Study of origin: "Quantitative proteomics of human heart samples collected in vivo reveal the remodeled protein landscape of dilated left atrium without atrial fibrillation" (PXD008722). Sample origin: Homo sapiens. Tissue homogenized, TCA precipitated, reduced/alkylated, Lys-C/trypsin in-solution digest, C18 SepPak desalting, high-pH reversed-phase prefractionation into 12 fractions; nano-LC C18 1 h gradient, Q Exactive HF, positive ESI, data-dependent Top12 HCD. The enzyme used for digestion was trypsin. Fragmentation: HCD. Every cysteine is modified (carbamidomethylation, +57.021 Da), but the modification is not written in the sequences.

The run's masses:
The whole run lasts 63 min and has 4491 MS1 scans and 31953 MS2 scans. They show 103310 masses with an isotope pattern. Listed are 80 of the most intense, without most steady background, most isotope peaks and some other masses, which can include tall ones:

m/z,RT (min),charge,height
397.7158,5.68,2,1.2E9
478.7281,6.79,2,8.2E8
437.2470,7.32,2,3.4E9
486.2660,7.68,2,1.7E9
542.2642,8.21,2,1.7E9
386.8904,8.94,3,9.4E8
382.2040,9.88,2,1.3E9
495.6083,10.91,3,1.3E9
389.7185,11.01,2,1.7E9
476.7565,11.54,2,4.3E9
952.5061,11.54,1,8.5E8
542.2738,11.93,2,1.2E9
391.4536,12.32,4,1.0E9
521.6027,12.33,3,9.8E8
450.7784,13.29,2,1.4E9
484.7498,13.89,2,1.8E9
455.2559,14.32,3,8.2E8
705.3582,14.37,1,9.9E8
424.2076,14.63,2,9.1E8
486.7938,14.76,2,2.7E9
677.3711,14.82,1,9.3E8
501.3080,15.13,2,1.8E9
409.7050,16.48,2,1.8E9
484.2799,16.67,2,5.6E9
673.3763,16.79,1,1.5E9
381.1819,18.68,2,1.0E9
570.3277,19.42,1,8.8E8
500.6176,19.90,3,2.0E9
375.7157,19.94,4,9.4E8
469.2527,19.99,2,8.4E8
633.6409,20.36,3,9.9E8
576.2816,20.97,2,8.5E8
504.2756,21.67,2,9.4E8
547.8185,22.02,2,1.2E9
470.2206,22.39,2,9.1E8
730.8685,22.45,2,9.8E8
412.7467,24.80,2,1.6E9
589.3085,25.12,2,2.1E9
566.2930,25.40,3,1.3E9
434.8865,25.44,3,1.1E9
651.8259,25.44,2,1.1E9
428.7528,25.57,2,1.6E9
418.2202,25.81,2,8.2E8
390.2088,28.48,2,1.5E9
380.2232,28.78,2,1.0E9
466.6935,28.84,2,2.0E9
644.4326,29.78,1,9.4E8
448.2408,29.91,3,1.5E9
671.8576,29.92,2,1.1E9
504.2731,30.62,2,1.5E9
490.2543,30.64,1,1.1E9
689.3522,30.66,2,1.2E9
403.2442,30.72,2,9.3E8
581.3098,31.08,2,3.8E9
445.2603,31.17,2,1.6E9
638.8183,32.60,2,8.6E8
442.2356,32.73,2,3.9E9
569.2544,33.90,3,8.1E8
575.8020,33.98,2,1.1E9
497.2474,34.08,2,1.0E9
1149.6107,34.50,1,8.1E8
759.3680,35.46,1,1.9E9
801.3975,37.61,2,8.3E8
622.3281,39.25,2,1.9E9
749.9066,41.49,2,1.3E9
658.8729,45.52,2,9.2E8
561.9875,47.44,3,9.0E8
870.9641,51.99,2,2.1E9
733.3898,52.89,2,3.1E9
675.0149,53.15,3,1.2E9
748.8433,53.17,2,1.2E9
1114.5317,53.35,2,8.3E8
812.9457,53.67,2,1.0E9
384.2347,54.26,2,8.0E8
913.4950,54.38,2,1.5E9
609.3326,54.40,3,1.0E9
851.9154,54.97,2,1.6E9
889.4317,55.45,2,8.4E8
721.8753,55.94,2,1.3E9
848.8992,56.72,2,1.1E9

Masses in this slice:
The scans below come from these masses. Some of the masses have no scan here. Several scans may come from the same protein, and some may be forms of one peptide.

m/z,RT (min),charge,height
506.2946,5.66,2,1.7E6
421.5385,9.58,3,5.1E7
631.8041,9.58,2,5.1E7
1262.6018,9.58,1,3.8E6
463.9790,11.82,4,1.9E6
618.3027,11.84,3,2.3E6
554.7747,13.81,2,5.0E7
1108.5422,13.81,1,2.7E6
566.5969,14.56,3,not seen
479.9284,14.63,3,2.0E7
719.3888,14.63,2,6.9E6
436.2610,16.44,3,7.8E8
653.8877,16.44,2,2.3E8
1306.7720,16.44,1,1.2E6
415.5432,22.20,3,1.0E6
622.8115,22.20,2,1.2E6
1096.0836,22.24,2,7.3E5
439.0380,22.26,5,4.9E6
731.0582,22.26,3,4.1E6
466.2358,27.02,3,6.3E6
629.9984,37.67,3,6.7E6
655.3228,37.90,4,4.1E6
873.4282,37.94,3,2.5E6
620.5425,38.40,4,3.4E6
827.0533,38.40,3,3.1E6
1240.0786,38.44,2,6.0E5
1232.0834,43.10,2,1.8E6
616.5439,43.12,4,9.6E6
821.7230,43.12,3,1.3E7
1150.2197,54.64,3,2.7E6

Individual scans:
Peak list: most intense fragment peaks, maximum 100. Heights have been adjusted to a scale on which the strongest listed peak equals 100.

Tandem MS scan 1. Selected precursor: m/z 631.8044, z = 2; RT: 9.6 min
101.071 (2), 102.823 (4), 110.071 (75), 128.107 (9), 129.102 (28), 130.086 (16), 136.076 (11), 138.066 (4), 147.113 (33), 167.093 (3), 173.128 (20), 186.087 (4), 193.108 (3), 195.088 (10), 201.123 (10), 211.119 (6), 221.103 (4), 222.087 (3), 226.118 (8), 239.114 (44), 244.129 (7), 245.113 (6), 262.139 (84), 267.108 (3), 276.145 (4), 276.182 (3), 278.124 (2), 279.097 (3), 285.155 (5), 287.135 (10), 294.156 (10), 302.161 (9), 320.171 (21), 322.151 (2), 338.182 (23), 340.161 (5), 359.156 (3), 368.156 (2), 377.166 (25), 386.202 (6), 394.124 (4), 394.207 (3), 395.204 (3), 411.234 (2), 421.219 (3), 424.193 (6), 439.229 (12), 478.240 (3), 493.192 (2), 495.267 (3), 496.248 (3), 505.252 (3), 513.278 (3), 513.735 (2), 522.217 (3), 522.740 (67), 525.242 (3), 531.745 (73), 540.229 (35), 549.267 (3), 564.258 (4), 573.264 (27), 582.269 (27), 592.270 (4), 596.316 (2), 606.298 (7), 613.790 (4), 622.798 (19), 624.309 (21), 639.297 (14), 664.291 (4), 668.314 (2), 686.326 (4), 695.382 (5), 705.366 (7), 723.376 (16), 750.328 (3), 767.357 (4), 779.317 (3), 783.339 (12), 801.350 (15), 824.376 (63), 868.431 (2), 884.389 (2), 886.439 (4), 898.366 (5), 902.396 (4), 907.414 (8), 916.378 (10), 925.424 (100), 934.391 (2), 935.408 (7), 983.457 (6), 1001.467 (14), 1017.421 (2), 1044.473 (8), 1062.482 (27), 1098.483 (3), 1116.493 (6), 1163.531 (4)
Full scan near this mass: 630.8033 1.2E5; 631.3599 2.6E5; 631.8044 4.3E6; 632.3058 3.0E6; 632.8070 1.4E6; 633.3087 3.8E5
Assignment: VTHTGQVYDDK
P(correct): 0.99
Explained peaks: imm Q = 101.071 | imm H = 110.071 | y1-H2O = 129.102 | y1-NH3 = 130.086 | imm Y = 136.076 | y1 = 147.113 | a2 = 173.128 | int(GQ) = 186.087 | b2 = 201.123 | int(TH-CO) = 211.119 | int(TH-H2O) = 221.103 | int(TH) = 239.114 | y2-H2O = 244.129 | y2-NH3 = 245.113 | y2 = 262.139 | int(YD) = 279.097 | int(GQV) = 285.155 | int(TGQ) = 287.135 | b3-H2O = 320.171 | int(THT-H2O) = 322.151 | b3 = 338.182 | int(THT) = 340.161 | y3-H2O = 359.156 | y3 = 377.166 | int(TGQV) = 386.202 | int(YDD) = 394.124 | a4 = 411.234 | b4-H2O = 421.219 | int(HTGQ) = 424.193 | b4 = 439.229 | b5-H2O = 478.240 | int(VYDD) = 493.192 | b5 = 496.248 | y4-H2O = 522.217 | y9-H2O++ = 522.740 | y9++ = 531.745 | y4 = 540.229 | y10-H2O++ = 573.264 | y10++ = 582.269 | a6 = 596.316 | b6-H2O = 606.298 | p-H2O++ = 622.798 | b6 = 624.309 | y5 = 639.297 | a7 = 695.382 | b7-H2O = 705.366 | b7 = 723.376 | y6-NH3 = 750.328 | y6 = 767.357 | y7 = 824.376 | b8-H2O = 868.431 | b8 = 886.439 | y8-H2O = 907.414 | y8 = 925.424 | b9-H2O = 983.457 | b9 = 1001.467 | y9-H2O = 1044.473 | y9 = 1062.482 | b10-H2O = 1098.483 | b10 = 1116.493 | y10 = 1163.531

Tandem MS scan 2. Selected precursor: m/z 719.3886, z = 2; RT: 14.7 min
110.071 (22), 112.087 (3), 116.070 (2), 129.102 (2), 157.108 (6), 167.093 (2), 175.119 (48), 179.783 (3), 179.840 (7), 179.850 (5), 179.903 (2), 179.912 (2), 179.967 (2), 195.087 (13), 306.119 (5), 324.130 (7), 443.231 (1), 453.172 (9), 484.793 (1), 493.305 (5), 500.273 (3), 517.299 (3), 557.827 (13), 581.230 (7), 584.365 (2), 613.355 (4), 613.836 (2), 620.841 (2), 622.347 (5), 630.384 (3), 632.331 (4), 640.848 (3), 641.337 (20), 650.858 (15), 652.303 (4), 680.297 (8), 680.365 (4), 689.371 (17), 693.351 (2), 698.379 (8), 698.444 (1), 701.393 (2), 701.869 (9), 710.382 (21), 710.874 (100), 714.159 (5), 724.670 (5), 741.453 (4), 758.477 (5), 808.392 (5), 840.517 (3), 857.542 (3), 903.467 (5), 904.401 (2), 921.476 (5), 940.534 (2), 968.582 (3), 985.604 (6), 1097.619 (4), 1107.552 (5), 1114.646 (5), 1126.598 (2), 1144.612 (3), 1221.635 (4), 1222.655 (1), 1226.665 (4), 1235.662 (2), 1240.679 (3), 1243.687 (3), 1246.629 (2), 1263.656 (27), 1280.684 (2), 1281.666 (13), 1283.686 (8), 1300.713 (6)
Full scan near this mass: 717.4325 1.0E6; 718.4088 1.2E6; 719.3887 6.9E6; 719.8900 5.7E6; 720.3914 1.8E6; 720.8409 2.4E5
Assignment: HGEEQVKIWRR
P(correct): 0.99
Explained peaks: imm H = 110.071 | imm R-NH3 = 112.087 | y1-H2O = 157.108 | a2 = 167.093 | y1 = 175.119 | b2 = 195.087 | b3-H2O = 306.119 | b3 = 324.130 | b4 = 453.172 | y7-NH3++ = 484.793 | y7++ = 493.305 | y3-NH3 = 500.273 | y3 = 517.299 | y8++ = 557.827 | b5 = 581.230 | int(KIWR) = 584.365 | y4-NH3 = 613.355 | y9-NH3++ = 613.836 | y9++ = 622.347 | y4 = 630.384 | b10++ = 632.331 | y10++ = 650.858 | a6 = 652.303 | b6 = 680.297 | p-H2O++ = 710.382 | p-NH3++ = 710.874 | y5-NH3 = 741.453 | y5 = 758.477 | b7 = 808.392 | y6-NH3 = 840.517 | y6 = 857.542 | b8-H2O = 903.467 | b8 = 921.476 | y7-NH3 = 968.582 | y7 = 985.604 | y8-NH3 = 1097.619 | b9 = 1107.552 | y8 = 1114.646 | y9-NH3 = 1226.665 | a10 = 1235.662 | y9 = 1243.687 | b10-NH3 = 1246.629 | b10 = 1263.656 | y10-NH3 = 1283.686 | y10 = 1300.713

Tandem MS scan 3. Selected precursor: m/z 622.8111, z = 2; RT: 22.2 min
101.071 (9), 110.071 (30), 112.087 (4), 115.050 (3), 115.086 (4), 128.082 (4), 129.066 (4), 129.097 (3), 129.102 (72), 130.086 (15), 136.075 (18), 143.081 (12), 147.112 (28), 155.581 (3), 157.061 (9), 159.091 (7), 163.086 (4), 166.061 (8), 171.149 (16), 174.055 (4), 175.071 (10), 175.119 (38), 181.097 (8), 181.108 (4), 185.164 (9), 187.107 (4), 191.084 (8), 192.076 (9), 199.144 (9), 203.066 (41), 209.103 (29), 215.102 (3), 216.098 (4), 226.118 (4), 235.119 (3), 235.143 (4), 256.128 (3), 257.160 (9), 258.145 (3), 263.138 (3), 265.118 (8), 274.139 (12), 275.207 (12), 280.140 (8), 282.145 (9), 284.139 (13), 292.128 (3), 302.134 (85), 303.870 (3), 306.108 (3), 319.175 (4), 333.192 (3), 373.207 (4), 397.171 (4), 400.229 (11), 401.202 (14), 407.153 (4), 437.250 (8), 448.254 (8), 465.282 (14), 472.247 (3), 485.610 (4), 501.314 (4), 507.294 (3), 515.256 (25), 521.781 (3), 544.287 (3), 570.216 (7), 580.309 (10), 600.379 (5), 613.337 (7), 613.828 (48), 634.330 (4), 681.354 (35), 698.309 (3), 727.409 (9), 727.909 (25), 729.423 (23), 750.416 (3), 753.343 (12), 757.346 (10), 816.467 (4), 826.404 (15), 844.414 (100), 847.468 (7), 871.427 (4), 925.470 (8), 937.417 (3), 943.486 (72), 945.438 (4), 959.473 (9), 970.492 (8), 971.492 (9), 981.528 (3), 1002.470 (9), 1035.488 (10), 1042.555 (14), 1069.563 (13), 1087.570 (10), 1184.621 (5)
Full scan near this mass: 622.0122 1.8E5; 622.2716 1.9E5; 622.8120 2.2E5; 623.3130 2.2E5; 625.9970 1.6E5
Assignment: SDVVYTDW(+3.99)KK
P(correct): 0.90
Explained peaks: y1-H2O = 129.102 | y1-NH3 = 130.086 | imm Y = 136.075 | y1 = 147.112 | imm W = 159.091 | int(VV-CO) = 171.149 | a2 = 175.071 | int(DV-CO) = 187.107 | int(VV) = 199.144 | b2 = 203.066 | int(DV) = 215.102 | int(VY-CO) = 235.143 | int(VY) = 263.138 | int(YT) = 265.118 | a3 = 274.139 | y2 = 275.207 | b3 = 302.134 | int(DW(+3.99)) = 306.108 | int(W(+3.99)K) = 319.175 | a4 = 373.207 | b4 = 401.202 | int(TDW(+3.99)) = 407.153 | y3-NH3 = 448.254 | y3 = 465.282 | y7++ = 472.247 | y8++ = 521.781 | int(YTDW(+3.99)) = 570.216 | y4 = 580.309 | y5 = 681.354 | y6-H2O = 826.404 | y6 = 844.414 | y7-H2O = 925.470 | y7 = 943.486 | y8 = 1042.555

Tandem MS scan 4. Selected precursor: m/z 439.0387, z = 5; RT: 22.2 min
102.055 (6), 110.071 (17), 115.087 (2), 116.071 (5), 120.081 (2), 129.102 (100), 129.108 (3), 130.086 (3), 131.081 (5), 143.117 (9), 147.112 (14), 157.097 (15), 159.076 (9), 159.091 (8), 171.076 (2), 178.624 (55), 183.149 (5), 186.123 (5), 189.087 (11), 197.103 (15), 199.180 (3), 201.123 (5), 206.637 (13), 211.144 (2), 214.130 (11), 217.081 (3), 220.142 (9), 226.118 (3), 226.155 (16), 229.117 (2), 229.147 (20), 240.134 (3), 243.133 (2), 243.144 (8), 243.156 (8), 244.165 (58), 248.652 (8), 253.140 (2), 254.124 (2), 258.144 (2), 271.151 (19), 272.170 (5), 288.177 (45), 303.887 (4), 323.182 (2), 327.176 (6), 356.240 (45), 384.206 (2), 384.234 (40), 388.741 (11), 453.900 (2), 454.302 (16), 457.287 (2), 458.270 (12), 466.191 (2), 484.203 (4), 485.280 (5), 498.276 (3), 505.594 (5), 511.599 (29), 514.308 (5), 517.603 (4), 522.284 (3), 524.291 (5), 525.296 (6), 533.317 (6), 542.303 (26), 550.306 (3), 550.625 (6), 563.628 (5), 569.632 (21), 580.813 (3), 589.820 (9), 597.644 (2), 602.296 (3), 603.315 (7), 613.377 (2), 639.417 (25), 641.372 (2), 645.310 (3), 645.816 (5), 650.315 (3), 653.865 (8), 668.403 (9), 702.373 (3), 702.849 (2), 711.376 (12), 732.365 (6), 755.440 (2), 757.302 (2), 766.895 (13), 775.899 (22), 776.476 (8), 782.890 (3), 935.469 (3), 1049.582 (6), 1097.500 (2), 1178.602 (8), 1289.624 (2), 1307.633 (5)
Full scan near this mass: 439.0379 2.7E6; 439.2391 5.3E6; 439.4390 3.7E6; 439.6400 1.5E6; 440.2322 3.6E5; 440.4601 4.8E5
Assignment: GRGITGVEDKESWHGKPLPK
P(correct): 0.99
Explained peaks: imm E = 102.055 | imm H = 110.071 | y1-H2O = 129.102 | y1-NH3 = 130.086 | int(TG-CO) = 131.081 | y1 = 147.112 | int(GV) = 157.097 | int(TG) = 159.076 | imm W = 159.091 | int(PL-CO) = 183.149 | int(GK) = 186.123 | int(ES-CO) = 189.087 | b2-NH3 = 197.103 | int(VE-CO) = 201.123 | int(PL) = 211.144 | b2 = 214.130 | int(ES) = 217.081 | y2-H2O = 226.155 | int(VE) = 229.117 | int(KE-H2O) = 240.134 | b5++ = 243.144 | a3 = 243.156 | y2 = 244.165 | b3-H2O = 253.140 | b3-NH3 = 254.124 | int(KE) = 258.144 | b3 = 271.151 | int(HGK) = 323.182 | a4 = 356.240 | b4 = 384.234 | y7++ = 388.741 | y4 = 454.302 | a5 = 457.287 | b5 = 485.280 | a6 = 514.308 | y13+++ = 517.603 | b6-H2O = 524.291 | y9++ = 525.296 | b6 = 542.303 | y14+++ = 550.625 | y15+++ = 569.632 | y10-H2O++ = 580.813 | y10++ = 589.820 | y16+++ = 603.315 | a7 = 613.377 | y6 = 639.417 | b7 = 641.372 | y11++ = 653.865 | y12-H2O++ = 702.373 | y12++ = 711.376 | y13-H2O++ = 766.895 | y13++ = 775.899 | y7 = 776.476 | y9 = 1049.582

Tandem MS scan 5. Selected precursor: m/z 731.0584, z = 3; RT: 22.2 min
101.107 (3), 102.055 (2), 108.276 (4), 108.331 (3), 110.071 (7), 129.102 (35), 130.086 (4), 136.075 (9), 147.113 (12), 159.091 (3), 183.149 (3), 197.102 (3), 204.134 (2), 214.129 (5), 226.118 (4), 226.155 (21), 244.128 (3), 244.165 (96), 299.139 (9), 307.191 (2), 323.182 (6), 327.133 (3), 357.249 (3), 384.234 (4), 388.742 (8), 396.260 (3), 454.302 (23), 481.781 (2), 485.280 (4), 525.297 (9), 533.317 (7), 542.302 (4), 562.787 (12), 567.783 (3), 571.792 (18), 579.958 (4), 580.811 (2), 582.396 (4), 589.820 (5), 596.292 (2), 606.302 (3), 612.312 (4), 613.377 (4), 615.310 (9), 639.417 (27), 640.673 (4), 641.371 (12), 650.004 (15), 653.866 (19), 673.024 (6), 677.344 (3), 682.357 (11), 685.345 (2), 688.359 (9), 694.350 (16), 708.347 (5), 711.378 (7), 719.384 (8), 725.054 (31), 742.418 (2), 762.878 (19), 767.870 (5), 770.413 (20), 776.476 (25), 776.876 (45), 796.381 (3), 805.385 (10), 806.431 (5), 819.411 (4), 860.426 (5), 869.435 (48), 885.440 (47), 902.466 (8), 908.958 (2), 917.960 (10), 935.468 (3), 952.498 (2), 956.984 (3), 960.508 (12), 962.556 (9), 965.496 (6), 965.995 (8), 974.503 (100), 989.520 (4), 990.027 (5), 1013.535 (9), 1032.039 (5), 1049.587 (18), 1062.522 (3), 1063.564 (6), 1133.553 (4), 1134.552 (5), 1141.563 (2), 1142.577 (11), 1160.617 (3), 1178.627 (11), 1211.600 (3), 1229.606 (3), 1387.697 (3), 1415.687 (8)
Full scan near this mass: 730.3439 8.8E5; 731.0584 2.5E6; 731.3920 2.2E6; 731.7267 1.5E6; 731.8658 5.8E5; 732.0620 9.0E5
Same neutral mass as scan 4, at another charge and at about the same time. Shared peaks include that scan's y6, y7, y7++, y9, y9++, y10++, y11++ and y12++.
Assignment: GRGITGVEDKESWHGKPLPK
P(correct): 0.99
Explained peaks: imm K = 101.107 | imm E = 102.055 | imm H = 110.071 | y1-H2O = 129.102 | y1-NH3 = 130.086 | y1 = 147.113 | imm W = 159.091 | b2-NH3 = 197.102 | b2 = 214.129 | y2-H2O = 226.155 | int(DK) = 244.128 | y2 = 244.165 | int(HGK) = 323.182 | y3 = 357.249 | b4 = 384.234 | y7++ = 388.742 | int(GKPL) = 396.260 | y4 = 454.302 | y8++ = 481.781 | b5 = 485.280 | y9++ = 525.297 | b6 = 542.302 | b11-H2O++ = 562.787 | b11++ = 571.792 | y10-H2O++ = 580.811 | y5 = 582.396 | y10++ = 589.820 | b12-H2O++ = 606.302 | a7 = 613.377 | b12++ = 615.310 | y6 = 639.417 | b7 = 641.371 | y11++ = 653.866 | b13++ = 708.347 | y12++ = 711.378 | p-H2O+++ = 725.054 | a8 = 742.418 | b14-H2O++ = 767.870 | b8 = 770.413 | y7 = 776.476 | b14++ = 776.876 | b15-H2O++ = 796.381 | b15++ = 805.385 | b16-H2O++ = 860.426 | b16++ = 869.435 | b9 = 885.440 | b17-H2O++ = 908.958 | b17++ = 917.960 | y17-NH3++ = 952.498 | y8 = 962.556 | b18-H2O++ = 965.496 | b18-NH3++ = 965.995 | b18++ = 974.503 | y18++ = 989.520 | y18++ iso1 = 990.027 | b10 = 1013.535 | y9 = 1049.587 | b11 = 1142.577 | y10-H2O = 1160.617 | y10 = 1178.627 | b12-H2O = 1211.600 | b12 = 1229.606 | a13 = 1387.697 | b13 = 1415.687

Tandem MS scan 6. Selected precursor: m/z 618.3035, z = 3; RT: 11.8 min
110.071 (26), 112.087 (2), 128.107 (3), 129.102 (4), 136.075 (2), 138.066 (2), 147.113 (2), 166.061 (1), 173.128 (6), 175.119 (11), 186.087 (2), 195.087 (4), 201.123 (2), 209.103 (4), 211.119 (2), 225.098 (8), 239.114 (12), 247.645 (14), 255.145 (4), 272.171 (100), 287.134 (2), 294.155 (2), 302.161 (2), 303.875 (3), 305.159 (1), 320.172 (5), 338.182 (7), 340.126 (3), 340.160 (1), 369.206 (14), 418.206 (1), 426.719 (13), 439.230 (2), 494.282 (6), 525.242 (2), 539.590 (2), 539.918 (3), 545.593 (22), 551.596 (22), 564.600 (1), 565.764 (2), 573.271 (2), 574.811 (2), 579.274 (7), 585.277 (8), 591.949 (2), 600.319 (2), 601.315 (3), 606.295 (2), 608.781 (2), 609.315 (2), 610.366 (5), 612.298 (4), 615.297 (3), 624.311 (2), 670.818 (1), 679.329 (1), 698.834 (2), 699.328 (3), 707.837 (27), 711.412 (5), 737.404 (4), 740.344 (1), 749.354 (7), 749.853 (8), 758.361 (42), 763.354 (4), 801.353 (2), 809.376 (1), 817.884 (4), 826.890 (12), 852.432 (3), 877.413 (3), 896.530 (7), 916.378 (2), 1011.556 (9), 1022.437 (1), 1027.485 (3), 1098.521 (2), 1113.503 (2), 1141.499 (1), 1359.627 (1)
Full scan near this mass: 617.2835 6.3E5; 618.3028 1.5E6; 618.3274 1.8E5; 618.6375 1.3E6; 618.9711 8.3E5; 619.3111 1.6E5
Relative to scan 1, this peptide measures about 590.29 Da heavier. The peaks in common include scan 1's b2, b3, b4 and b6. Shifted by that mass, divided by the ion's charge: scan 1's y1 to 737.404 (y5 here), y2 to 852.432 (y6 here), y9++ to 826.890 (y13++ here), y10++ to 877.413 (y14++ here).
Assignment: VTHTGQVYDDKDYRR
P(correct): 0.99
Explained peaks: imm H = 110.071 | imm R-NH3 = 112.087 | imm Y = 136.075 | a2 = 173.128 | y1 = 175.119 | int(GQ) = 186.087 | b2 = 201.123 | int(TH-CO) = 211.119 | int(TH) = 239.114 | y3++ = 247.645 | int(TGQ) = 287.134 | y4++ = 305.159 | b3-H2O = 320.172 | b3 = 338.182 | int(THT) = 340.160 | y5++ = 369.206 | y6-NH3++ = 418.206 | y6++ = 426.719 | b4 = 439.230 | y3 = 494.282 | y13+++ = 551.596 | y8++ = 565.764 | y14+++ = 585.277 | b6-H2O = 606.295 | y4 = 609.315 | p-H2O+++ = 612.298 | y9++ = 615.297 | b6 = 624.311 | y10-NH3++ = 670.818 | y10++ = 679.329 | y11-H2O++ = 698.834 | y11-NH3++ = 699.328 | y11++ = 707.837 | y5 = 737.404 | y12-H2O++ = 749.354 | y12-NH3++ = 749.853 | y12++ = 758.361 | y13-H2O++ = 817.884 | y13++ = 826.890 | y6 = 852.432 | y14++ = 877.413 | y8-NH3 = 1113.503 | b12 = 1359.627
Probably co-isolated: SHDGKTPQLPR/2 at m/z 618.33, with b2 = 225.098 | y2 = 272.171 | b3 = 340.126 | b5 = 525.242 | y5 = 610.366 | y6 = 711.412 | y8 = 896.530 | y9 = 1011.556

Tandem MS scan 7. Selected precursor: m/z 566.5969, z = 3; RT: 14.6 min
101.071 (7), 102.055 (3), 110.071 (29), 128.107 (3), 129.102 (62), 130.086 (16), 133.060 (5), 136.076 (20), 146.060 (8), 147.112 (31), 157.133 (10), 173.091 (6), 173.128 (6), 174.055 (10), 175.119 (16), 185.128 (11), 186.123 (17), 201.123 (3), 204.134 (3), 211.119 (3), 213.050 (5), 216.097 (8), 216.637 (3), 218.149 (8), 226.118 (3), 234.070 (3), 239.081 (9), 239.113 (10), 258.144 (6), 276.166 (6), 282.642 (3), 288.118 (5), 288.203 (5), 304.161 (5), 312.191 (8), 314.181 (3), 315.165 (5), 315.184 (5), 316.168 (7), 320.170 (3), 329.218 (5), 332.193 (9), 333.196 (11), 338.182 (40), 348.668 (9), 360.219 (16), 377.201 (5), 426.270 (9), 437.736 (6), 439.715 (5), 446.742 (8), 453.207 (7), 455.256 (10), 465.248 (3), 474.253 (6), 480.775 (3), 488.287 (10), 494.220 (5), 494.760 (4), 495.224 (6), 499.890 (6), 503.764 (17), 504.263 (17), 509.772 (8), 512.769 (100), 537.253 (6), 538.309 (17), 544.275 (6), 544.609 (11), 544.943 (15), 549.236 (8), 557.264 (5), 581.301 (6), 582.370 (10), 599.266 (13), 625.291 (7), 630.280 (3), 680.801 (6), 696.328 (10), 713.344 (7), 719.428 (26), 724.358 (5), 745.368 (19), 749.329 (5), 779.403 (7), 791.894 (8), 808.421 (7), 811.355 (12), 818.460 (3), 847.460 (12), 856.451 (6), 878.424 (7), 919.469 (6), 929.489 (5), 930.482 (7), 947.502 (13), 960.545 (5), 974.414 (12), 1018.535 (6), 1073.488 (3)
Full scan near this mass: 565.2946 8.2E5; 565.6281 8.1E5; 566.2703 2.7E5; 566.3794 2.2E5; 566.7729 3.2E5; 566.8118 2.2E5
Against scan 6, the neutral mass is about 155.12 Da lighter. The peaks in common include scan 6's b2, b3 and y1. Moved by the same mass, divided by the ion's charge: scan 6's y11++ to 630.280 (y10++ here), y13++ to 749.329 (y12++ here), y13+++ to 499.890 (y12+++ here).
Assignment: VTHTGQ(+0.98)VYDDKDYR
P(correct): 0.98
Explained peaks: imm H = 110.071 | imm Y = 136.076 | a2 = 173.128 | y1 = 175.119 | b2 = 201.123 | y4-NH3++ = 282.642 | int(TGQ(+0.98)) = 288.118 | b3-H2O = 320.170 | b3 = 338.182 | y5++ = 348.668 | y3 = 453.207 | y12+++ = 499.890 | y8++ = 537.253 | y4 = 581.301 | b6 = 625.291 | y10++ = 630.280 | b12++ = 680.801 | y5 = 696.328 | b7 = 724.358 | y12++ = 749.329 | y6 = 811.355 | y7 = 974.414 | y8 = 1073.488

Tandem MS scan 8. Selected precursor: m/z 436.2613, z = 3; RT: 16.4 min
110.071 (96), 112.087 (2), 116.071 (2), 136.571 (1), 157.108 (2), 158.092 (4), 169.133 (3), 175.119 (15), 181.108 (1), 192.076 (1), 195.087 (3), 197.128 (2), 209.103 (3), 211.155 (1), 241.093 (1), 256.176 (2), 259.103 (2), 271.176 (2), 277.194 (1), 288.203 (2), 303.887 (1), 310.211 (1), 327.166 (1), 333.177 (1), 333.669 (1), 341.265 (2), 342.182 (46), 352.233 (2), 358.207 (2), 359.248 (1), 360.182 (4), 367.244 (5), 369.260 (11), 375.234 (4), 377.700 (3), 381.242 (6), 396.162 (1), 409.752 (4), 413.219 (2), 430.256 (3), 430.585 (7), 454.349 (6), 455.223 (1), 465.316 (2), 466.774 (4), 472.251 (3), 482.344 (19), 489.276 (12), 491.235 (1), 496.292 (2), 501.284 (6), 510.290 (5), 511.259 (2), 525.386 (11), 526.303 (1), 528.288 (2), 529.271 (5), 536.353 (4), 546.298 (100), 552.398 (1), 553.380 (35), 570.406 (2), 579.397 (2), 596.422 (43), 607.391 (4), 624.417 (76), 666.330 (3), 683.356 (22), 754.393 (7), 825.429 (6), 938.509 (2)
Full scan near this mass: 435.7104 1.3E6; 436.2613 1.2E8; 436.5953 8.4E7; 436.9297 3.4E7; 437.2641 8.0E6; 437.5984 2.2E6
Assignment: RVLIAAHGNSLR
P(correct): 0.99
Explained peaks: imm H = 110.071 | imm R-NH3 = 112.087 | y1-H2O = 157.108 | y1-NH3 = 158.092 | y1 = 175.119 | int(AH-CO) = 181.108 | int(HG) = 195.087 | int(AH) = 209.103 | int(GNS-H2O) = 241.093 | b2 = 256.176 | int(GNS) = 259.103 | y2-NH3 = 271.176 | b5++ = 277.194 | y2 = 288.203 | y6-H2O++ = 333.177 | y6-NH3++ = 333.669 | a3 = 341.265 | y6++ = 342.182 | b3-NH3 = 352.233 | y3-NH3 = 358.207 | b3 = 369.260 | y3 = 375.234 | y7++ = 377.700 | b7++ = 381.242 | int(HGNS) = 396.162 | b8++ = 409.752 | y8++ = 413.219 | p-H2O+++ = 430.256 | p-NH3+++ = 430.585 | a4 = 454.349 | b4-NH3 = 465.316 | b9++ = 466.774 | y4-NH3 = 472.251 | b4 = 482.344 | y4 = 489.276 | b10-H2O++ = 501.284 | b10++ = 510.290 | a5 = 525.386 | y10++ = 526.303 | y5-H2O = 528.288 | y5-NH3 = 529.271 | b5-NH3 = 536.353 | y5 = 546.298 | b5 = 553.380 | a6 = 596.422 | b6-NH3 = 607.391 | b6 = 624.417 | y6-NH3 = 666.330 | y6 = 683.356 | y7 = 754.393 | y8 = 825.429 | y9 = 938.509

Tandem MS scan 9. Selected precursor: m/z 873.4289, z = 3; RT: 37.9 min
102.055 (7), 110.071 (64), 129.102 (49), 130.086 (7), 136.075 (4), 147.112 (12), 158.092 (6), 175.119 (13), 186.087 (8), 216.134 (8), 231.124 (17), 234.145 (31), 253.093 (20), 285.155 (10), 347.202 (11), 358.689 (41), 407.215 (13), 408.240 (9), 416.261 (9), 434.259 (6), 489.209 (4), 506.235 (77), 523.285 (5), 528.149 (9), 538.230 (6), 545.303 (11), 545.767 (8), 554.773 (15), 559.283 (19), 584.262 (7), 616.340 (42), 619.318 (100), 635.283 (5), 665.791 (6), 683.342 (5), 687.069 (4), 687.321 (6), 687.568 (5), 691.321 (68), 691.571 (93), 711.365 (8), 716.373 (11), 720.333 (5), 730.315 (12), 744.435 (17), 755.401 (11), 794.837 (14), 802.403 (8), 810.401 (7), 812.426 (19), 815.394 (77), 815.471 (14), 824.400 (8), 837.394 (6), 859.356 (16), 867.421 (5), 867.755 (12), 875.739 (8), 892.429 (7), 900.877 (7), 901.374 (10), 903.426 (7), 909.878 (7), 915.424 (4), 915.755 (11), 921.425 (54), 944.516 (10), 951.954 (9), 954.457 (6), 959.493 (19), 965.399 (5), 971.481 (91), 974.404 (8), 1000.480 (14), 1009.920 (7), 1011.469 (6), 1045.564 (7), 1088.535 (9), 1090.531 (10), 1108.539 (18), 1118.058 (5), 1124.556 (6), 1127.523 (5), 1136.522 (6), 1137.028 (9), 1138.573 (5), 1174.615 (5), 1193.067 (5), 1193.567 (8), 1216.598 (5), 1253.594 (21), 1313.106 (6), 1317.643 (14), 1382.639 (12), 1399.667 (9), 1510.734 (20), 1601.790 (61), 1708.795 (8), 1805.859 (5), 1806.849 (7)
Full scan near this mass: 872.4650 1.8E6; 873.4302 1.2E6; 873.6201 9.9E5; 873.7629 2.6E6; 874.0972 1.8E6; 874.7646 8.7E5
Assignment: RSFDIPPPPMDEKHPYYNSISK
P(correct): 0.99
Explained peaks: imm E = 102.055 | imm H = 110.071 | y1-H2O = 129.102 | y1-NH3 = 130.086 | imm Y = 136.075 | y1 = 147.112 | y2-H2O = 216.134 | y2 = 234.145 | b6++ = 358.689 | b7++ = 407.215 | y4 = 434.259 | b4-NH3 = 489.209 | b4 = 506.235 | int(PYYN) = 538.230 | y9-H2O++ = 545.767 | y9++ = 554.773 | b5 = 619.318 | int(PPPPMD) = 635.283 | y11++ = 683.342 | y6 = 711.365 | b6 = 716.373 | b14-H2O++ = 815.394 | b14++ = 824.400 | p-H2O+++ = 867.421 | p-NH3+++ = 867.755 | y15++ = 903.426 | y16++ = 951.954 | b16++ = 954.457 | y8 = 971.481 | y17++ = 1000.480 | y9-H2O = 1090.531 | y9 = 1108.539 | b19-H2O++ = 1127.523 | b19++ = 1136.522 | b19++ iso1 = 1137.028 | b10 = 1138.573 | b20++ = 1193.067 | b20++ iso1 = 1193.567 | b11 = 1253.594 | b12 = 1382.639 | b13 = 1510.734 | y14 = 1708.795 | y15 = 1805.859 | y15 iso1 = 1806.849

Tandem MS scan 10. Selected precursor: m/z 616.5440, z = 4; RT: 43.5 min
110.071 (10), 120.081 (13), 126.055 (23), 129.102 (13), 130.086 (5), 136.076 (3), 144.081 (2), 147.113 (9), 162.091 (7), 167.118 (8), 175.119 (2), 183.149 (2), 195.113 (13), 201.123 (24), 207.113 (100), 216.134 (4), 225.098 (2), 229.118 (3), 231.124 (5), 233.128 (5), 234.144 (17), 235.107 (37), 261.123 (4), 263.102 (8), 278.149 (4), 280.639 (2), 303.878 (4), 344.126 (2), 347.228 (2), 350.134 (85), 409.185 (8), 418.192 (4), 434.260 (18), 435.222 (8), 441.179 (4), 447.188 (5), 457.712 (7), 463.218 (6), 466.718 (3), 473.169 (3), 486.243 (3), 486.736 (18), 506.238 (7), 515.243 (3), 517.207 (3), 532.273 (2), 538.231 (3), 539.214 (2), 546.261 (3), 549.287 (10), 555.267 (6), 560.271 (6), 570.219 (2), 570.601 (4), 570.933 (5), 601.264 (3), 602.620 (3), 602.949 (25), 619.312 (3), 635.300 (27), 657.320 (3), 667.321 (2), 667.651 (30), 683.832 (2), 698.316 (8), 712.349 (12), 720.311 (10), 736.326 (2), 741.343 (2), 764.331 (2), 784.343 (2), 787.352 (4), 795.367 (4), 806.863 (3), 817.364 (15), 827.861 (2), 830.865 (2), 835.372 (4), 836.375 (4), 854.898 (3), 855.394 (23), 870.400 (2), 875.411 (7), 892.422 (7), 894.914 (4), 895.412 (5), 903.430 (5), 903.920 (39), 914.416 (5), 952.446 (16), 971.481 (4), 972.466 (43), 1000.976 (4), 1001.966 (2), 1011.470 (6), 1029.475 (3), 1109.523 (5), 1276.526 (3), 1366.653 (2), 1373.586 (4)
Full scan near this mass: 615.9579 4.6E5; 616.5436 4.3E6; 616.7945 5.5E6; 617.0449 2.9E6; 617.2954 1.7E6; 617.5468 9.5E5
Compared with scan 9, this peptide measures about 155.12 Da lighter. Shared peaks include that scan's y1, y2 and y4.
Assignment: SFDIPPPPMDEKHPYYN(+0.98)SISK
P(correct): 0.99
Explained peaks: imm H = 110.071 | imm F = 120.081 | y1-H2O = 129.102 | y1-NH3 = 130.086 | imm Y = 136.076 | y1 = 147.113 | int(PP-CO) = 167.118 | int(PP) = 195.113 | int(SI) = 201.123 | a2 = 207.113 | y2-H2O = 216.134 | int(DI) = 229.118 | int(PY-CO) = 233.128 | y2 = 234.144 | b2 = 235.107 | int(PY) = 261.123 | int(FD) = 263.102 | int(PMD) = 344.126 | y3 = 347.228 | b3 = 350.134 | y4 = 434.260 | a4 = 435.222 | int(PPMD) = 441.179 | b4 = 463.218 | int(PMDE) = 473.169 | y8++ = 486.736 | a5 = 532.273 | int(PPPMD) = 538.231 | int(PYYN(+0.98)) = 539.214 | y9-H2O++ = 546.261 | y5 = 549.287 | y9++ = 555.267 | b5 = 560.271 | int(PPMDE) = 570.219 | y14+++ = 570.601 | y14+++ iso1 = 570.933 | int(PMDEK) = 601.264 | y15+++ = 602.949 | y10++ = 619.312 | y16+++ = 635.300 | b6 = 657.320 | y17+++ = 667.651 | y11++ = 683.832 | int(PPMDEK) = 698.316 | y6 = 712.349 | y12++ = 741.343 | y13++ = 806.863 | y14++ = 855.394 | y7 = 875.411 | y15-H2O++ = 894.914 | y15-NH3++ = 895.412 | y15++ = 903.920 | y16++ = 952.446 | y8 = 972.466 | y17++ = 1000.976 | y9 = 1109.523 | y11 = 1366.653

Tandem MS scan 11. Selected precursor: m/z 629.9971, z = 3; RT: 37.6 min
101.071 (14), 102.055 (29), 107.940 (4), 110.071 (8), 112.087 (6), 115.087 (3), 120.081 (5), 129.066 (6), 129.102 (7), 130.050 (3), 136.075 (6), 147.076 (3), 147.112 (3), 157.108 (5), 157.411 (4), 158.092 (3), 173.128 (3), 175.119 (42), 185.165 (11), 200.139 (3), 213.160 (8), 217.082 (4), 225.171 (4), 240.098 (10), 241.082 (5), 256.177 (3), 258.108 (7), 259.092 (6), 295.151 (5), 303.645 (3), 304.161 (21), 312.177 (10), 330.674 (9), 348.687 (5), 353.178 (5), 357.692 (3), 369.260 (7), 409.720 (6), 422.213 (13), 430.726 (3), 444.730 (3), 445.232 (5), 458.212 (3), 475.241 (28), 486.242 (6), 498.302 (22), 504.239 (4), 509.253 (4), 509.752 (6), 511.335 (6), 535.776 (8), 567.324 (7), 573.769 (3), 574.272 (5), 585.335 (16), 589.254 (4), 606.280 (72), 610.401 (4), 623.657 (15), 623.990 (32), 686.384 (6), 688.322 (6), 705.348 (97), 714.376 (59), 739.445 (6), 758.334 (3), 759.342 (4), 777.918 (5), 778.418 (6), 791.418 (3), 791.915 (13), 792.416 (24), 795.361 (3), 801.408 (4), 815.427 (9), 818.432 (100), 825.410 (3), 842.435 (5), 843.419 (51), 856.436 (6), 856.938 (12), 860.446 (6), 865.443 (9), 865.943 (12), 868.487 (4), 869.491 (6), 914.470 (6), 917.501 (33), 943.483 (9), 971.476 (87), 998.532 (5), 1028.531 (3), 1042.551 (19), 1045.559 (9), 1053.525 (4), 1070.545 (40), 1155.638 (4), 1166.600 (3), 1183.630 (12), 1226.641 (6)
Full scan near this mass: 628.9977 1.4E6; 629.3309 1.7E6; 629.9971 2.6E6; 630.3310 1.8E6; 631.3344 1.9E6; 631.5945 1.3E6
Assignment: RVLESEEQVLVMYHR
P(correct): 0.99
Explained peaks: imm Q = 101.071 | imm E = 102.055 | imm H = 110.071 | imm R-NH3 = 112.087 | b2-NH3++ = 120.081 | imm Y = 136.075 | y1-H2O = 157.108 | y1-NH3 = 158.092 | y1 = 175.119 | int(VL-CO) = 185.165 | int(VL) = 213.160 | int(ES) = 217.082 | int(EQ-H2O) = 240.098 | int(EE-H2O) = 241.082 | b2 = 256.177 | int(EQ) = 258.108 | int(EE) = 259.092 | y2-NH3 = 295.151 | y4++ = 303.645 | y2 = 312.177 | b6-H2O++ = 348.687 | y5++ = 353.178 | b6++ = 357.692 | b3 = 369.260 | y6++ = 409.720 | b7++ = 422.213 | y3-NH3 = 458.212 | y3 = 475.241 | b8++ = 486.242 | b4 = 498.302 | b9++ = 535.776 | b5-H2O = 567.324 | b5 = 585.335 | y4-NH3 = 589.254 | y4 = 606.280 | p-H2O+++ = 623.990 | a6 = 686.384 | y5-NH3 = 688.322 | y5 = 705.348 | b6 = 714.376 | y6-NH3 = 801.408 | a7 = 815.427 | y6 = 818.432 | b7-H2O = 825.410 | b7 = 843.419 | y7 = 917.501 | a8 = 943.483 | b8 = 971.476 | y8-NH3 = 1028.531 | a9 = 1042.551 | y8 = 1045.559 | b9-NH3 = 1053.525 | b9 = 1070.545 | a10 = 1155.638 | b10-NH3 = 1166.600 | b10 = 1183.630
Probably co-isolated: RIQLVEEELDRAQER/3 at m/z 628.67, with y2 = 304.161 | b4 = 511.335 | b5 = 610.401 | b6 = 739.445 | b7 = 868.487

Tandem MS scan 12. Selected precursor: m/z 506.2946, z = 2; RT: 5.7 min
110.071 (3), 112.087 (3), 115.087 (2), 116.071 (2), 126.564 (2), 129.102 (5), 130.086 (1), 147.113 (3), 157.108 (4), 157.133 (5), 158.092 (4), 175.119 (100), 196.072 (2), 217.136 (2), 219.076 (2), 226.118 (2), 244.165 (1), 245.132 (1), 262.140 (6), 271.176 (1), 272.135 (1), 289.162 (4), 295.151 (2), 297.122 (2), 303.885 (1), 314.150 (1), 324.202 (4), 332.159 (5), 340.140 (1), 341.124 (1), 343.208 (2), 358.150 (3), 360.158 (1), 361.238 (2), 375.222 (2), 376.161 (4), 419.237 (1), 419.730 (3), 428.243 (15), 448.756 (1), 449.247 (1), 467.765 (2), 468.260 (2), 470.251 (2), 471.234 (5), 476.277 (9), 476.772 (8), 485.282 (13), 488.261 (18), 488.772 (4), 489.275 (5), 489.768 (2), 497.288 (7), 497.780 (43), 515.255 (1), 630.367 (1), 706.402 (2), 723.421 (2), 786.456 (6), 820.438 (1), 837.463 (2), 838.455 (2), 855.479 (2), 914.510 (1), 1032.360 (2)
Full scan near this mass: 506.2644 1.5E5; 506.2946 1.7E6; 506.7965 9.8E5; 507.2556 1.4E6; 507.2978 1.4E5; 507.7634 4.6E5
Assignment: RAIRPENR
P(correct): 0.95
Explained peaks: imm R-NH3 = 112.087 | y1-H2O = 157.108 | y1-NH3 = 158.092 | y1 = 175.119 | y2-NH3 = 272.135 | y2 = 289.162 | b3-NH3 = 324.202 | b7++ = 419.237 | y7-NH3++ = 419.730 | y7++ = 428.243 | p-H2O++ = 497.288 | p-NH3++ = 497.780 | y4 = 515.255 | b6-NH3 = 706.402 | b6 = 723.421 | b7-NH3 = 820.438 | b7 = 837.463 | y7-NH3 = 838.455 | y7 = 855.479

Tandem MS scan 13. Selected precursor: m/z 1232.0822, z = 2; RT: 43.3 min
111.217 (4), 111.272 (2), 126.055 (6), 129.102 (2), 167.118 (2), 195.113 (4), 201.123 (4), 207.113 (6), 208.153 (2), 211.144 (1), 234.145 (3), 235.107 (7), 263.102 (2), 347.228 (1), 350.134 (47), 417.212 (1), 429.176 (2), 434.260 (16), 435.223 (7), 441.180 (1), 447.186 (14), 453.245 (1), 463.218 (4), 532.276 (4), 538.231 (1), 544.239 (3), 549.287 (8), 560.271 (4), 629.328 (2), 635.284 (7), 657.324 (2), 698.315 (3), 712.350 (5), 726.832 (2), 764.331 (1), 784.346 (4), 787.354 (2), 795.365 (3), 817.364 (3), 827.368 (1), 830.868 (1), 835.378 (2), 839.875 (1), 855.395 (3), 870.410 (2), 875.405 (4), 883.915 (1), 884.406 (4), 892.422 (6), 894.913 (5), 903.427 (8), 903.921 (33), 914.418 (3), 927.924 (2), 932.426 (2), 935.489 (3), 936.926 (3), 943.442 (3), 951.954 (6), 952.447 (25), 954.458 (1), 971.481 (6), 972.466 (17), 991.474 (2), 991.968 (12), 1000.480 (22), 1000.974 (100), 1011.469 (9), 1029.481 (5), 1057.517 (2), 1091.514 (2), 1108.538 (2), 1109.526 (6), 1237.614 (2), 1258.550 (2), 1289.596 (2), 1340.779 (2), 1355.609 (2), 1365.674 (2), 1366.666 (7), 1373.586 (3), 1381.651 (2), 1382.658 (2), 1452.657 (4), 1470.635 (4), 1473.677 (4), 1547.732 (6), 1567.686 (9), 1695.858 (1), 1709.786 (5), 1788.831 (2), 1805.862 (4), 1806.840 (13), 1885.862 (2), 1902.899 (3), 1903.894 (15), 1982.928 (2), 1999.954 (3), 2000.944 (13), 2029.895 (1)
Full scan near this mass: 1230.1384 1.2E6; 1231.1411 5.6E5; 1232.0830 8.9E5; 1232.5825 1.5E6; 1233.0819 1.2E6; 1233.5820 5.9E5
The same neutral mass as scan 10, at another charge and at about the same time. Shared peaks include that scan's y7, y8, y9, y11, y14++, y15++, y16++ and y17++.
Assignment: SFDIPPPPMDEKHPYYN(+0.98)SISK
P(correct): 0.99
Explained peaks: y1-H2O = 129.102 | int(PP-CO) = 167.118 | int(PP) = 195.113 | int(SI) = 201.123 | a2 = 207.113 | int(IP) = 211.144 | y2 = 234.145 | b2 = 235.107 | int(FD) = 263.102 | y3 = 347.228 | b3 = 350.134 | y4 = 434.260 | a4 = 435.223 | int(PPMD) = 441.180 | b4 = 463.218 | a5 = 532.276 | int(PPPMD) = 538.231 | y5 = 549.287 | b5 = 560.271 | a6 = 629.328 | int(PPPPMD) = 635.284 | b6 = 657.324 | int(PPMDEK) = 698.315 | y6 = 712.350 | y14++ = 855.395 | y7 = 875.405 | y15-H2O++ = 894.913 | y15++ = 903.921 | y16-H2O++ = 943.442 | y16++ = 952.447 | y8-H2O = 954.458 | y8 = 972.466 | y17-H2O++ = 991.968 | y17++ = 1000.974 | y18++ = 1057.517 | y9-H2O = 1091.514 | y9 = 1109.526 | y10 = 1237.614 | y11 = 1366.666 | b13-H2O = 1473.677 | y14 = 1709.786 | y15-H2O = 1788.831 | y15 = 1806.840 | y16-H2O = 1885.862 | y16 = 1903.894 | y17-H2O = 1982.928 | y17 = 2000.944 | b17 = 2029.895

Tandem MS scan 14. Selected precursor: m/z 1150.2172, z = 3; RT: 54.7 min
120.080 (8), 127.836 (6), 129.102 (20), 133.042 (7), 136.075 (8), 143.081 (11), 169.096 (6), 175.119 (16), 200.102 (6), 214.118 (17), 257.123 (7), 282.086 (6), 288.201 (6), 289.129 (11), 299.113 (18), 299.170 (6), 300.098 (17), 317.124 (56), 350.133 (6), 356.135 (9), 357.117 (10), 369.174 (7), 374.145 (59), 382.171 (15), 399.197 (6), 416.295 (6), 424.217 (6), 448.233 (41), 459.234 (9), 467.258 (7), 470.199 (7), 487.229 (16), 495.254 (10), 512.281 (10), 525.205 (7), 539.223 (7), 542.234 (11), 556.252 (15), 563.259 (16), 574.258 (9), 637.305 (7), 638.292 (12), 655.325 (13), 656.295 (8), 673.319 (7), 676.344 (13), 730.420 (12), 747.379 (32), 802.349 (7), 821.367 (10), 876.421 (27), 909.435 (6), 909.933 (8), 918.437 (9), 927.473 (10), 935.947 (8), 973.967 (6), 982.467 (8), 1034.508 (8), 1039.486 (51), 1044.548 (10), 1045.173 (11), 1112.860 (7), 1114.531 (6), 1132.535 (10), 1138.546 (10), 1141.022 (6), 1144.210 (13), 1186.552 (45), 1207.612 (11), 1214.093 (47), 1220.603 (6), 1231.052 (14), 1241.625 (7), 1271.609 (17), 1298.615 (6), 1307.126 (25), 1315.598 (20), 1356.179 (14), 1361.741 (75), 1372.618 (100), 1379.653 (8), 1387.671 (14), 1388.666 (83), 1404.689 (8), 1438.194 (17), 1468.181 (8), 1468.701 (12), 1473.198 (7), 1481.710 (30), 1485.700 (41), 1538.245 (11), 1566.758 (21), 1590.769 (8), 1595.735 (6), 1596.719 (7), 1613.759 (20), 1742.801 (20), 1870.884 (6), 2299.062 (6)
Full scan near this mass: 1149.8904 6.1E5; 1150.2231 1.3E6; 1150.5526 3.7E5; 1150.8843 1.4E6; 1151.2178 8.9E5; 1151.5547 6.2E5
Assignment: NW(+15.99)GLSVYADKPETTKEQLGEFYEALDCLR
P(correct): 0.75
Explained peaks: imm F = 120.080 | imm C(cam) = 133.042 | imm Y = 136.075 | y1 = 175.119 | y2 = 288.201 | a2 = 289.129 | b2-H2O = 299.113 | int(QLG) = 299.170 | b2-NH3 = 300.098 | b2 = 317.124 | int(YAD) = 350.133 | b3-H2O = 356.135 | b3-NH3 = 357.117 | b3 = 374.145 | y3 = 448.233 | a4 = 459.234 | b4-NH3 = 470.199 | b4 = 487.229 | b5-H2O = 556.252 | y4 = 563.259 | b5 = 574.258 | b6-H2O = 655.325 | y5 = 676.344 | y6 = 747.379 | y7 = 876.421 | b16-H2O++ = 909.435 | b16-NH3++ = 909.933 | b16++ = 918.437 | y15++ = 935.947 | b17-NH3++ = 973.967 | b17++ = 982.467 | y8 = 1039.486 | b10-H2O = 1132.535 | p-H2O+++ = 1144.210 | y9 = 1186.552 | y20++ = 1214.093 | y21++ = 1271.609 | y22-NH3++ = 1298.615 | y22++ = 1307.126 | y10 = 1315.598 | y11 = 1372.618 | y23-H2O++ = 1379.653 | y23++ = 1388.666 | y24++ = 1438.194 | y25-NH3++ = 1473.198 | y25++ = 1481.710 | y12 = 1485.700 | y26++ = 1538.245 | y27++ = 1566.758 | y13-H2O = 1595.735 | y13-NH3 = 1596.719 | y13 = 1613.759 | y14 = 1742.801 | y15 = 1870.884

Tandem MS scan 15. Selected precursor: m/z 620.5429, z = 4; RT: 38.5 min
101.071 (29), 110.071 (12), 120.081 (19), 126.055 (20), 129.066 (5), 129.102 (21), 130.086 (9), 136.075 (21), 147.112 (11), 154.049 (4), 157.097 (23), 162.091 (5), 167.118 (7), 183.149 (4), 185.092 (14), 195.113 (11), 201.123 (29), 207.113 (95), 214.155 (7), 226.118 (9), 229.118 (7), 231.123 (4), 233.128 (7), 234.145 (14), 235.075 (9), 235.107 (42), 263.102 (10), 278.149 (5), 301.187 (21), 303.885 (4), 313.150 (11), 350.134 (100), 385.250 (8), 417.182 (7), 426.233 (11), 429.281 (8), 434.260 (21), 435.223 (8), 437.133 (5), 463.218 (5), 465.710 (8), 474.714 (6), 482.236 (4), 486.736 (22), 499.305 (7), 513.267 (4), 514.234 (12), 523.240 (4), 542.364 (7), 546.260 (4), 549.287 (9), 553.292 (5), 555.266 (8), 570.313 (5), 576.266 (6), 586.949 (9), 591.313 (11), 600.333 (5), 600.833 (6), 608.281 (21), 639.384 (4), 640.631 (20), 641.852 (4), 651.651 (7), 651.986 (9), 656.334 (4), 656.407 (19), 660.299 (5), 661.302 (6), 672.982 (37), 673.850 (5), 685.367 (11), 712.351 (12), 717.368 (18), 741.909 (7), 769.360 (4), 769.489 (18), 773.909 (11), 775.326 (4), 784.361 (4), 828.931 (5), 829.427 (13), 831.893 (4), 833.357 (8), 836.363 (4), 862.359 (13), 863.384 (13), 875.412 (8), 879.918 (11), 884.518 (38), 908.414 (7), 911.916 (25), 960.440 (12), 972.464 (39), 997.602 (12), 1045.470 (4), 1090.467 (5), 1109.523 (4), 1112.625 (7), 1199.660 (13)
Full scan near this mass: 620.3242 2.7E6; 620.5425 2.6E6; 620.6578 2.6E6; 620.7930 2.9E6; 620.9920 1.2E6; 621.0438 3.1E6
Against scan 13, this peptide measures about 15.99 Da heavier. The peaks in common include that scan's b4, y2, y4, y5, y6, y7, y8 and y9. Shifted by that mass, divided by the ion's charge: that scan's y14++ to 863.384, y15++ to 911.916, y16++ to 960.440.
Assignment: SFDIPPPPM(+15.99)DEKHPYYN(+0.98)SISK
P(correct): 0.90
Competing matches: SFDIPPPP(+15.99)MDEKHPYYN(+0.98)SISK (0.05)
Explained peaks for the first candidate: imm H = 110.071 | imm F = 120.081 | y1-H2O = 129.102 | y1-NH3 = 130.086 | imm Y = 136.075 | y1 = 147.112 | int(PP-CO) = 167.118 | int(PP) = 195.113 | int(SI) = 201.123 | a2 = 207.113 | int(DI) = 229.118 | y2 = 234.145 | b2 = 235.107 | int(FD) = 263.102 | b3 = 350.134 | y4 = 434.260 | a4 = 435.223 | b4 = 463.218 | y8++ = 486.736 | y9-H2O++ = 546.260 | y5 = 549.287 | y9++ = 555.266 | y15+++ = 608.281 | y16+++ = 640.631 | y17+++ = 672.982 | y6 = 712.351 | y14++ = 863.384 | y7 = 875.412 | y15-CH4SO++ = 879.918 | y15++ = 911.916 | y16++ = 960.440 | y8 = 972.464 | y9 = 1109.523

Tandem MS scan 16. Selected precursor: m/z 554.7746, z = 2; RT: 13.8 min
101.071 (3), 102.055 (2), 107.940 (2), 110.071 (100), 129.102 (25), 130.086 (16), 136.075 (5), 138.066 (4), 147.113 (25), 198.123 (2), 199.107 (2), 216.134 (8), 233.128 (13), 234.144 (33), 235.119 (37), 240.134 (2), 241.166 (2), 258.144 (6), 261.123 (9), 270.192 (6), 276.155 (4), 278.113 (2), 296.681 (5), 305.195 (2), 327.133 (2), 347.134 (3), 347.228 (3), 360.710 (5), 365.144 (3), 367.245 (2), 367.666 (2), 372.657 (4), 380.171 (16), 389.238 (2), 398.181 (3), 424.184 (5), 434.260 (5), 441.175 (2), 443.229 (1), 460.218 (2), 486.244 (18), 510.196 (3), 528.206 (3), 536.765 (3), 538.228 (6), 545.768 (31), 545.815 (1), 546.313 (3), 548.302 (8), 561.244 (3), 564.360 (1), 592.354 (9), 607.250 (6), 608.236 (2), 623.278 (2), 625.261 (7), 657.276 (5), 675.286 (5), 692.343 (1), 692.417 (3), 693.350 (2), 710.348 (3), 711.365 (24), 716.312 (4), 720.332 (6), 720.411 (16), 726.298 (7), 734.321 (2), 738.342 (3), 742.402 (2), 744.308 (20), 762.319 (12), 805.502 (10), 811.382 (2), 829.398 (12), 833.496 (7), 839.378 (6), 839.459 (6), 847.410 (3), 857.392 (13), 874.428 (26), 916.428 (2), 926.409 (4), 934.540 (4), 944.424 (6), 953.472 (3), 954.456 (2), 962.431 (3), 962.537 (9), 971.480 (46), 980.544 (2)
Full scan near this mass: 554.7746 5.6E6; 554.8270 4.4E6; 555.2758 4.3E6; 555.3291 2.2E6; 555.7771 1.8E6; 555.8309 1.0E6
Compared with scan 9, this peptide measures about 1509.73 Da lighter. The peaks in common include scan 9's y1, y2, y4, y6 and y8.
Assignment: HPYYNSISK
P(correct): 0.99
Explained peaks: imm H = 110.071 | y1-H2O = 129.102 | y1-NH3 = 130.086 | imm Y = 136.075 | y1 = 147.113 | y2-H2O = 216.134 | int(PY-CO) = 233.128 | y2 = 234.144 | b2 = 235.119 | int(PY) = 261.123 | int(YN) = 278.113 | int(YY) = 327.133 | int(YNS-H2O) = 347.134 | y3 = 347.228 | int(YNS) = 365.144 | b6-H2O++ = 372.657 | b3-H2O = 380.171 | b3 = 398.181 | int(PYY) = 424.184 | y4 = 434.260 | int(YYN) = 441.175 | y8++ = 486.244 | int(YYNS) = 528.206 | int(PYYN) = 538.228 | p-H2O++ = 545.768 | y5 = 548.302 | b4 = 561.244 | int(PYYNS) = 625.261 | b5-H2O = 657.276 | b5 = 675.286 | y6-H2O = 693.350 | y6 = 711.365 | a6 = 734.321 | int(PYYNSI) = 738.342 | b6-H2O = 744.308 | b6 = 762.319 | b7-H2O = 857.392 | y7 = 874.428 | b8-H2O = 944.424 | y8-H2O = 953.472 | y8-NH3 = 954.456 | b8 = 962.431 | y8 = 971.480
Probably co-isolated: RLPPQQIEK/2 at m/z 554.83, with b2 = 270.192 | y2 = 276.155 | b3 = 367.245 | y3 = 389.238 | b5 = 592.354 | b6 = 720.411 | b7 = 833.496 | y7 = 839.459 | b8 = 962.537

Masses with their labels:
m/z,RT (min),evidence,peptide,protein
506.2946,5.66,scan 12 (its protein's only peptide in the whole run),RAIRPENR,EMD (rests on one peptide)
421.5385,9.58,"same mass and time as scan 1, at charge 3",VTHTGQVYDDK,NDUFS6
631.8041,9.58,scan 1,VTHTGQVYDDK,NDUFS6
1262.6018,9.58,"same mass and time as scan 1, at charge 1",VTHTGQVYDDK,NDUFS6
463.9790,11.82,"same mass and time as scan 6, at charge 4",VTHTGQVYDDKDYRR,NDUFS6
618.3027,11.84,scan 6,VTHTGQVYDDKDYRR,NDUFS6
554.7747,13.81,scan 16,HPYYNSISK,PGAM2
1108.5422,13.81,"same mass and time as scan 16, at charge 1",HPYYNSISK,PGAM2
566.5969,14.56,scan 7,VTHTGQ(+0.98)VYDDKDYR,NDUFS6
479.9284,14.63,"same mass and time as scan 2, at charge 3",HGEEQVKIWRR,PGAM2
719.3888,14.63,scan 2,HGEEQVKIWRR,PGAM2
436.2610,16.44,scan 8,RVLIAAHGNSLR,PGAM2 (or a close relative)
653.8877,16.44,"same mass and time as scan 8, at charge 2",RVLIAAHGNSLR,PGAM2 (or a close relative)
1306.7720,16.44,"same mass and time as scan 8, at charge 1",RVLIAAHGNSLR,PGAM2 (or a close relative)
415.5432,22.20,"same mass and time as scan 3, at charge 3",SDVVYTDW(+3.99)KK,ORM1
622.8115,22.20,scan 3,SDVVYTDW(+3.99)KK,ORM1
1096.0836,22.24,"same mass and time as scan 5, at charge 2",GRGITGVEDKESWHGKPLPK,TKT
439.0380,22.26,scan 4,GRGITGVEDKESWHGKPLPK,TKT
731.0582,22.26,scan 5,GRGITGVEDKESWHGKPLPK,TKT
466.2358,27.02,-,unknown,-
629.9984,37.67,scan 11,RVLESEEQVLVMYHR,CUL2
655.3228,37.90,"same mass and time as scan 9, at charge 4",RSFDIPPPPMDEKHPYYNSISK,PGAM2
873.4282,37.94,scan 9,RSFDIPPPPMDEKHPYYNSISK,PGAM2
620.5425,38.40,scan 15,SFDIPPPPM(+15.99)DEKHPYYN(+0.98)SISK (site uncertain),PGAM2
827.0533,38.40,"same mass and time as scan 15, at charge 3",SFDIPPPPM(+15.99)DEKHPYYN(+0.98)SISK (site uncertain),PGAM2
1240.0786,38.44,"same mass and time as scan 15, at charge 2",SFDIPPPPM(+15.99)DEKHPYYN(+0.98)SISK (site uncertain),PGAM2
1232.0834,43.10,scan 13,SFDIPPPPMDEKHPYYN(+0.98)SISK,PGAM2
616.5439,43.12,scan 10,SFDIPPPPMDEKHPYYN(+0.98)SISK,PGAM2
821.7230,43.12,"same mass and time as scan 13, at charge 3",SFDIPPPPMDEKHPYYN(+0.98)SISK,PGAM2
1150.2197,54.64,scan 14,NW(+15.99)GLSVYADKPETTKEQLGEFYEALDCLR (uncertain),"ORM1, if the peptide is right"

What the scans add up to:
- Scans 1, 6 and 7: 3 peptides of NADH dehydrogenase [ubiquinone] iron-sulfur protein 6, mitochondrial (NDUFS6, O75380). These scans cover residues 39-53 of its 124 residues.
- Scans 2, 8, 9, 10, 13, 15 and 16: 5 peptides of Phosphoglycerate mutase 2 (PGAM2, P15259). These scans cover residues 107-138 and 180-191 of its 253 residues. 1 of the peptides could also come from a close relative.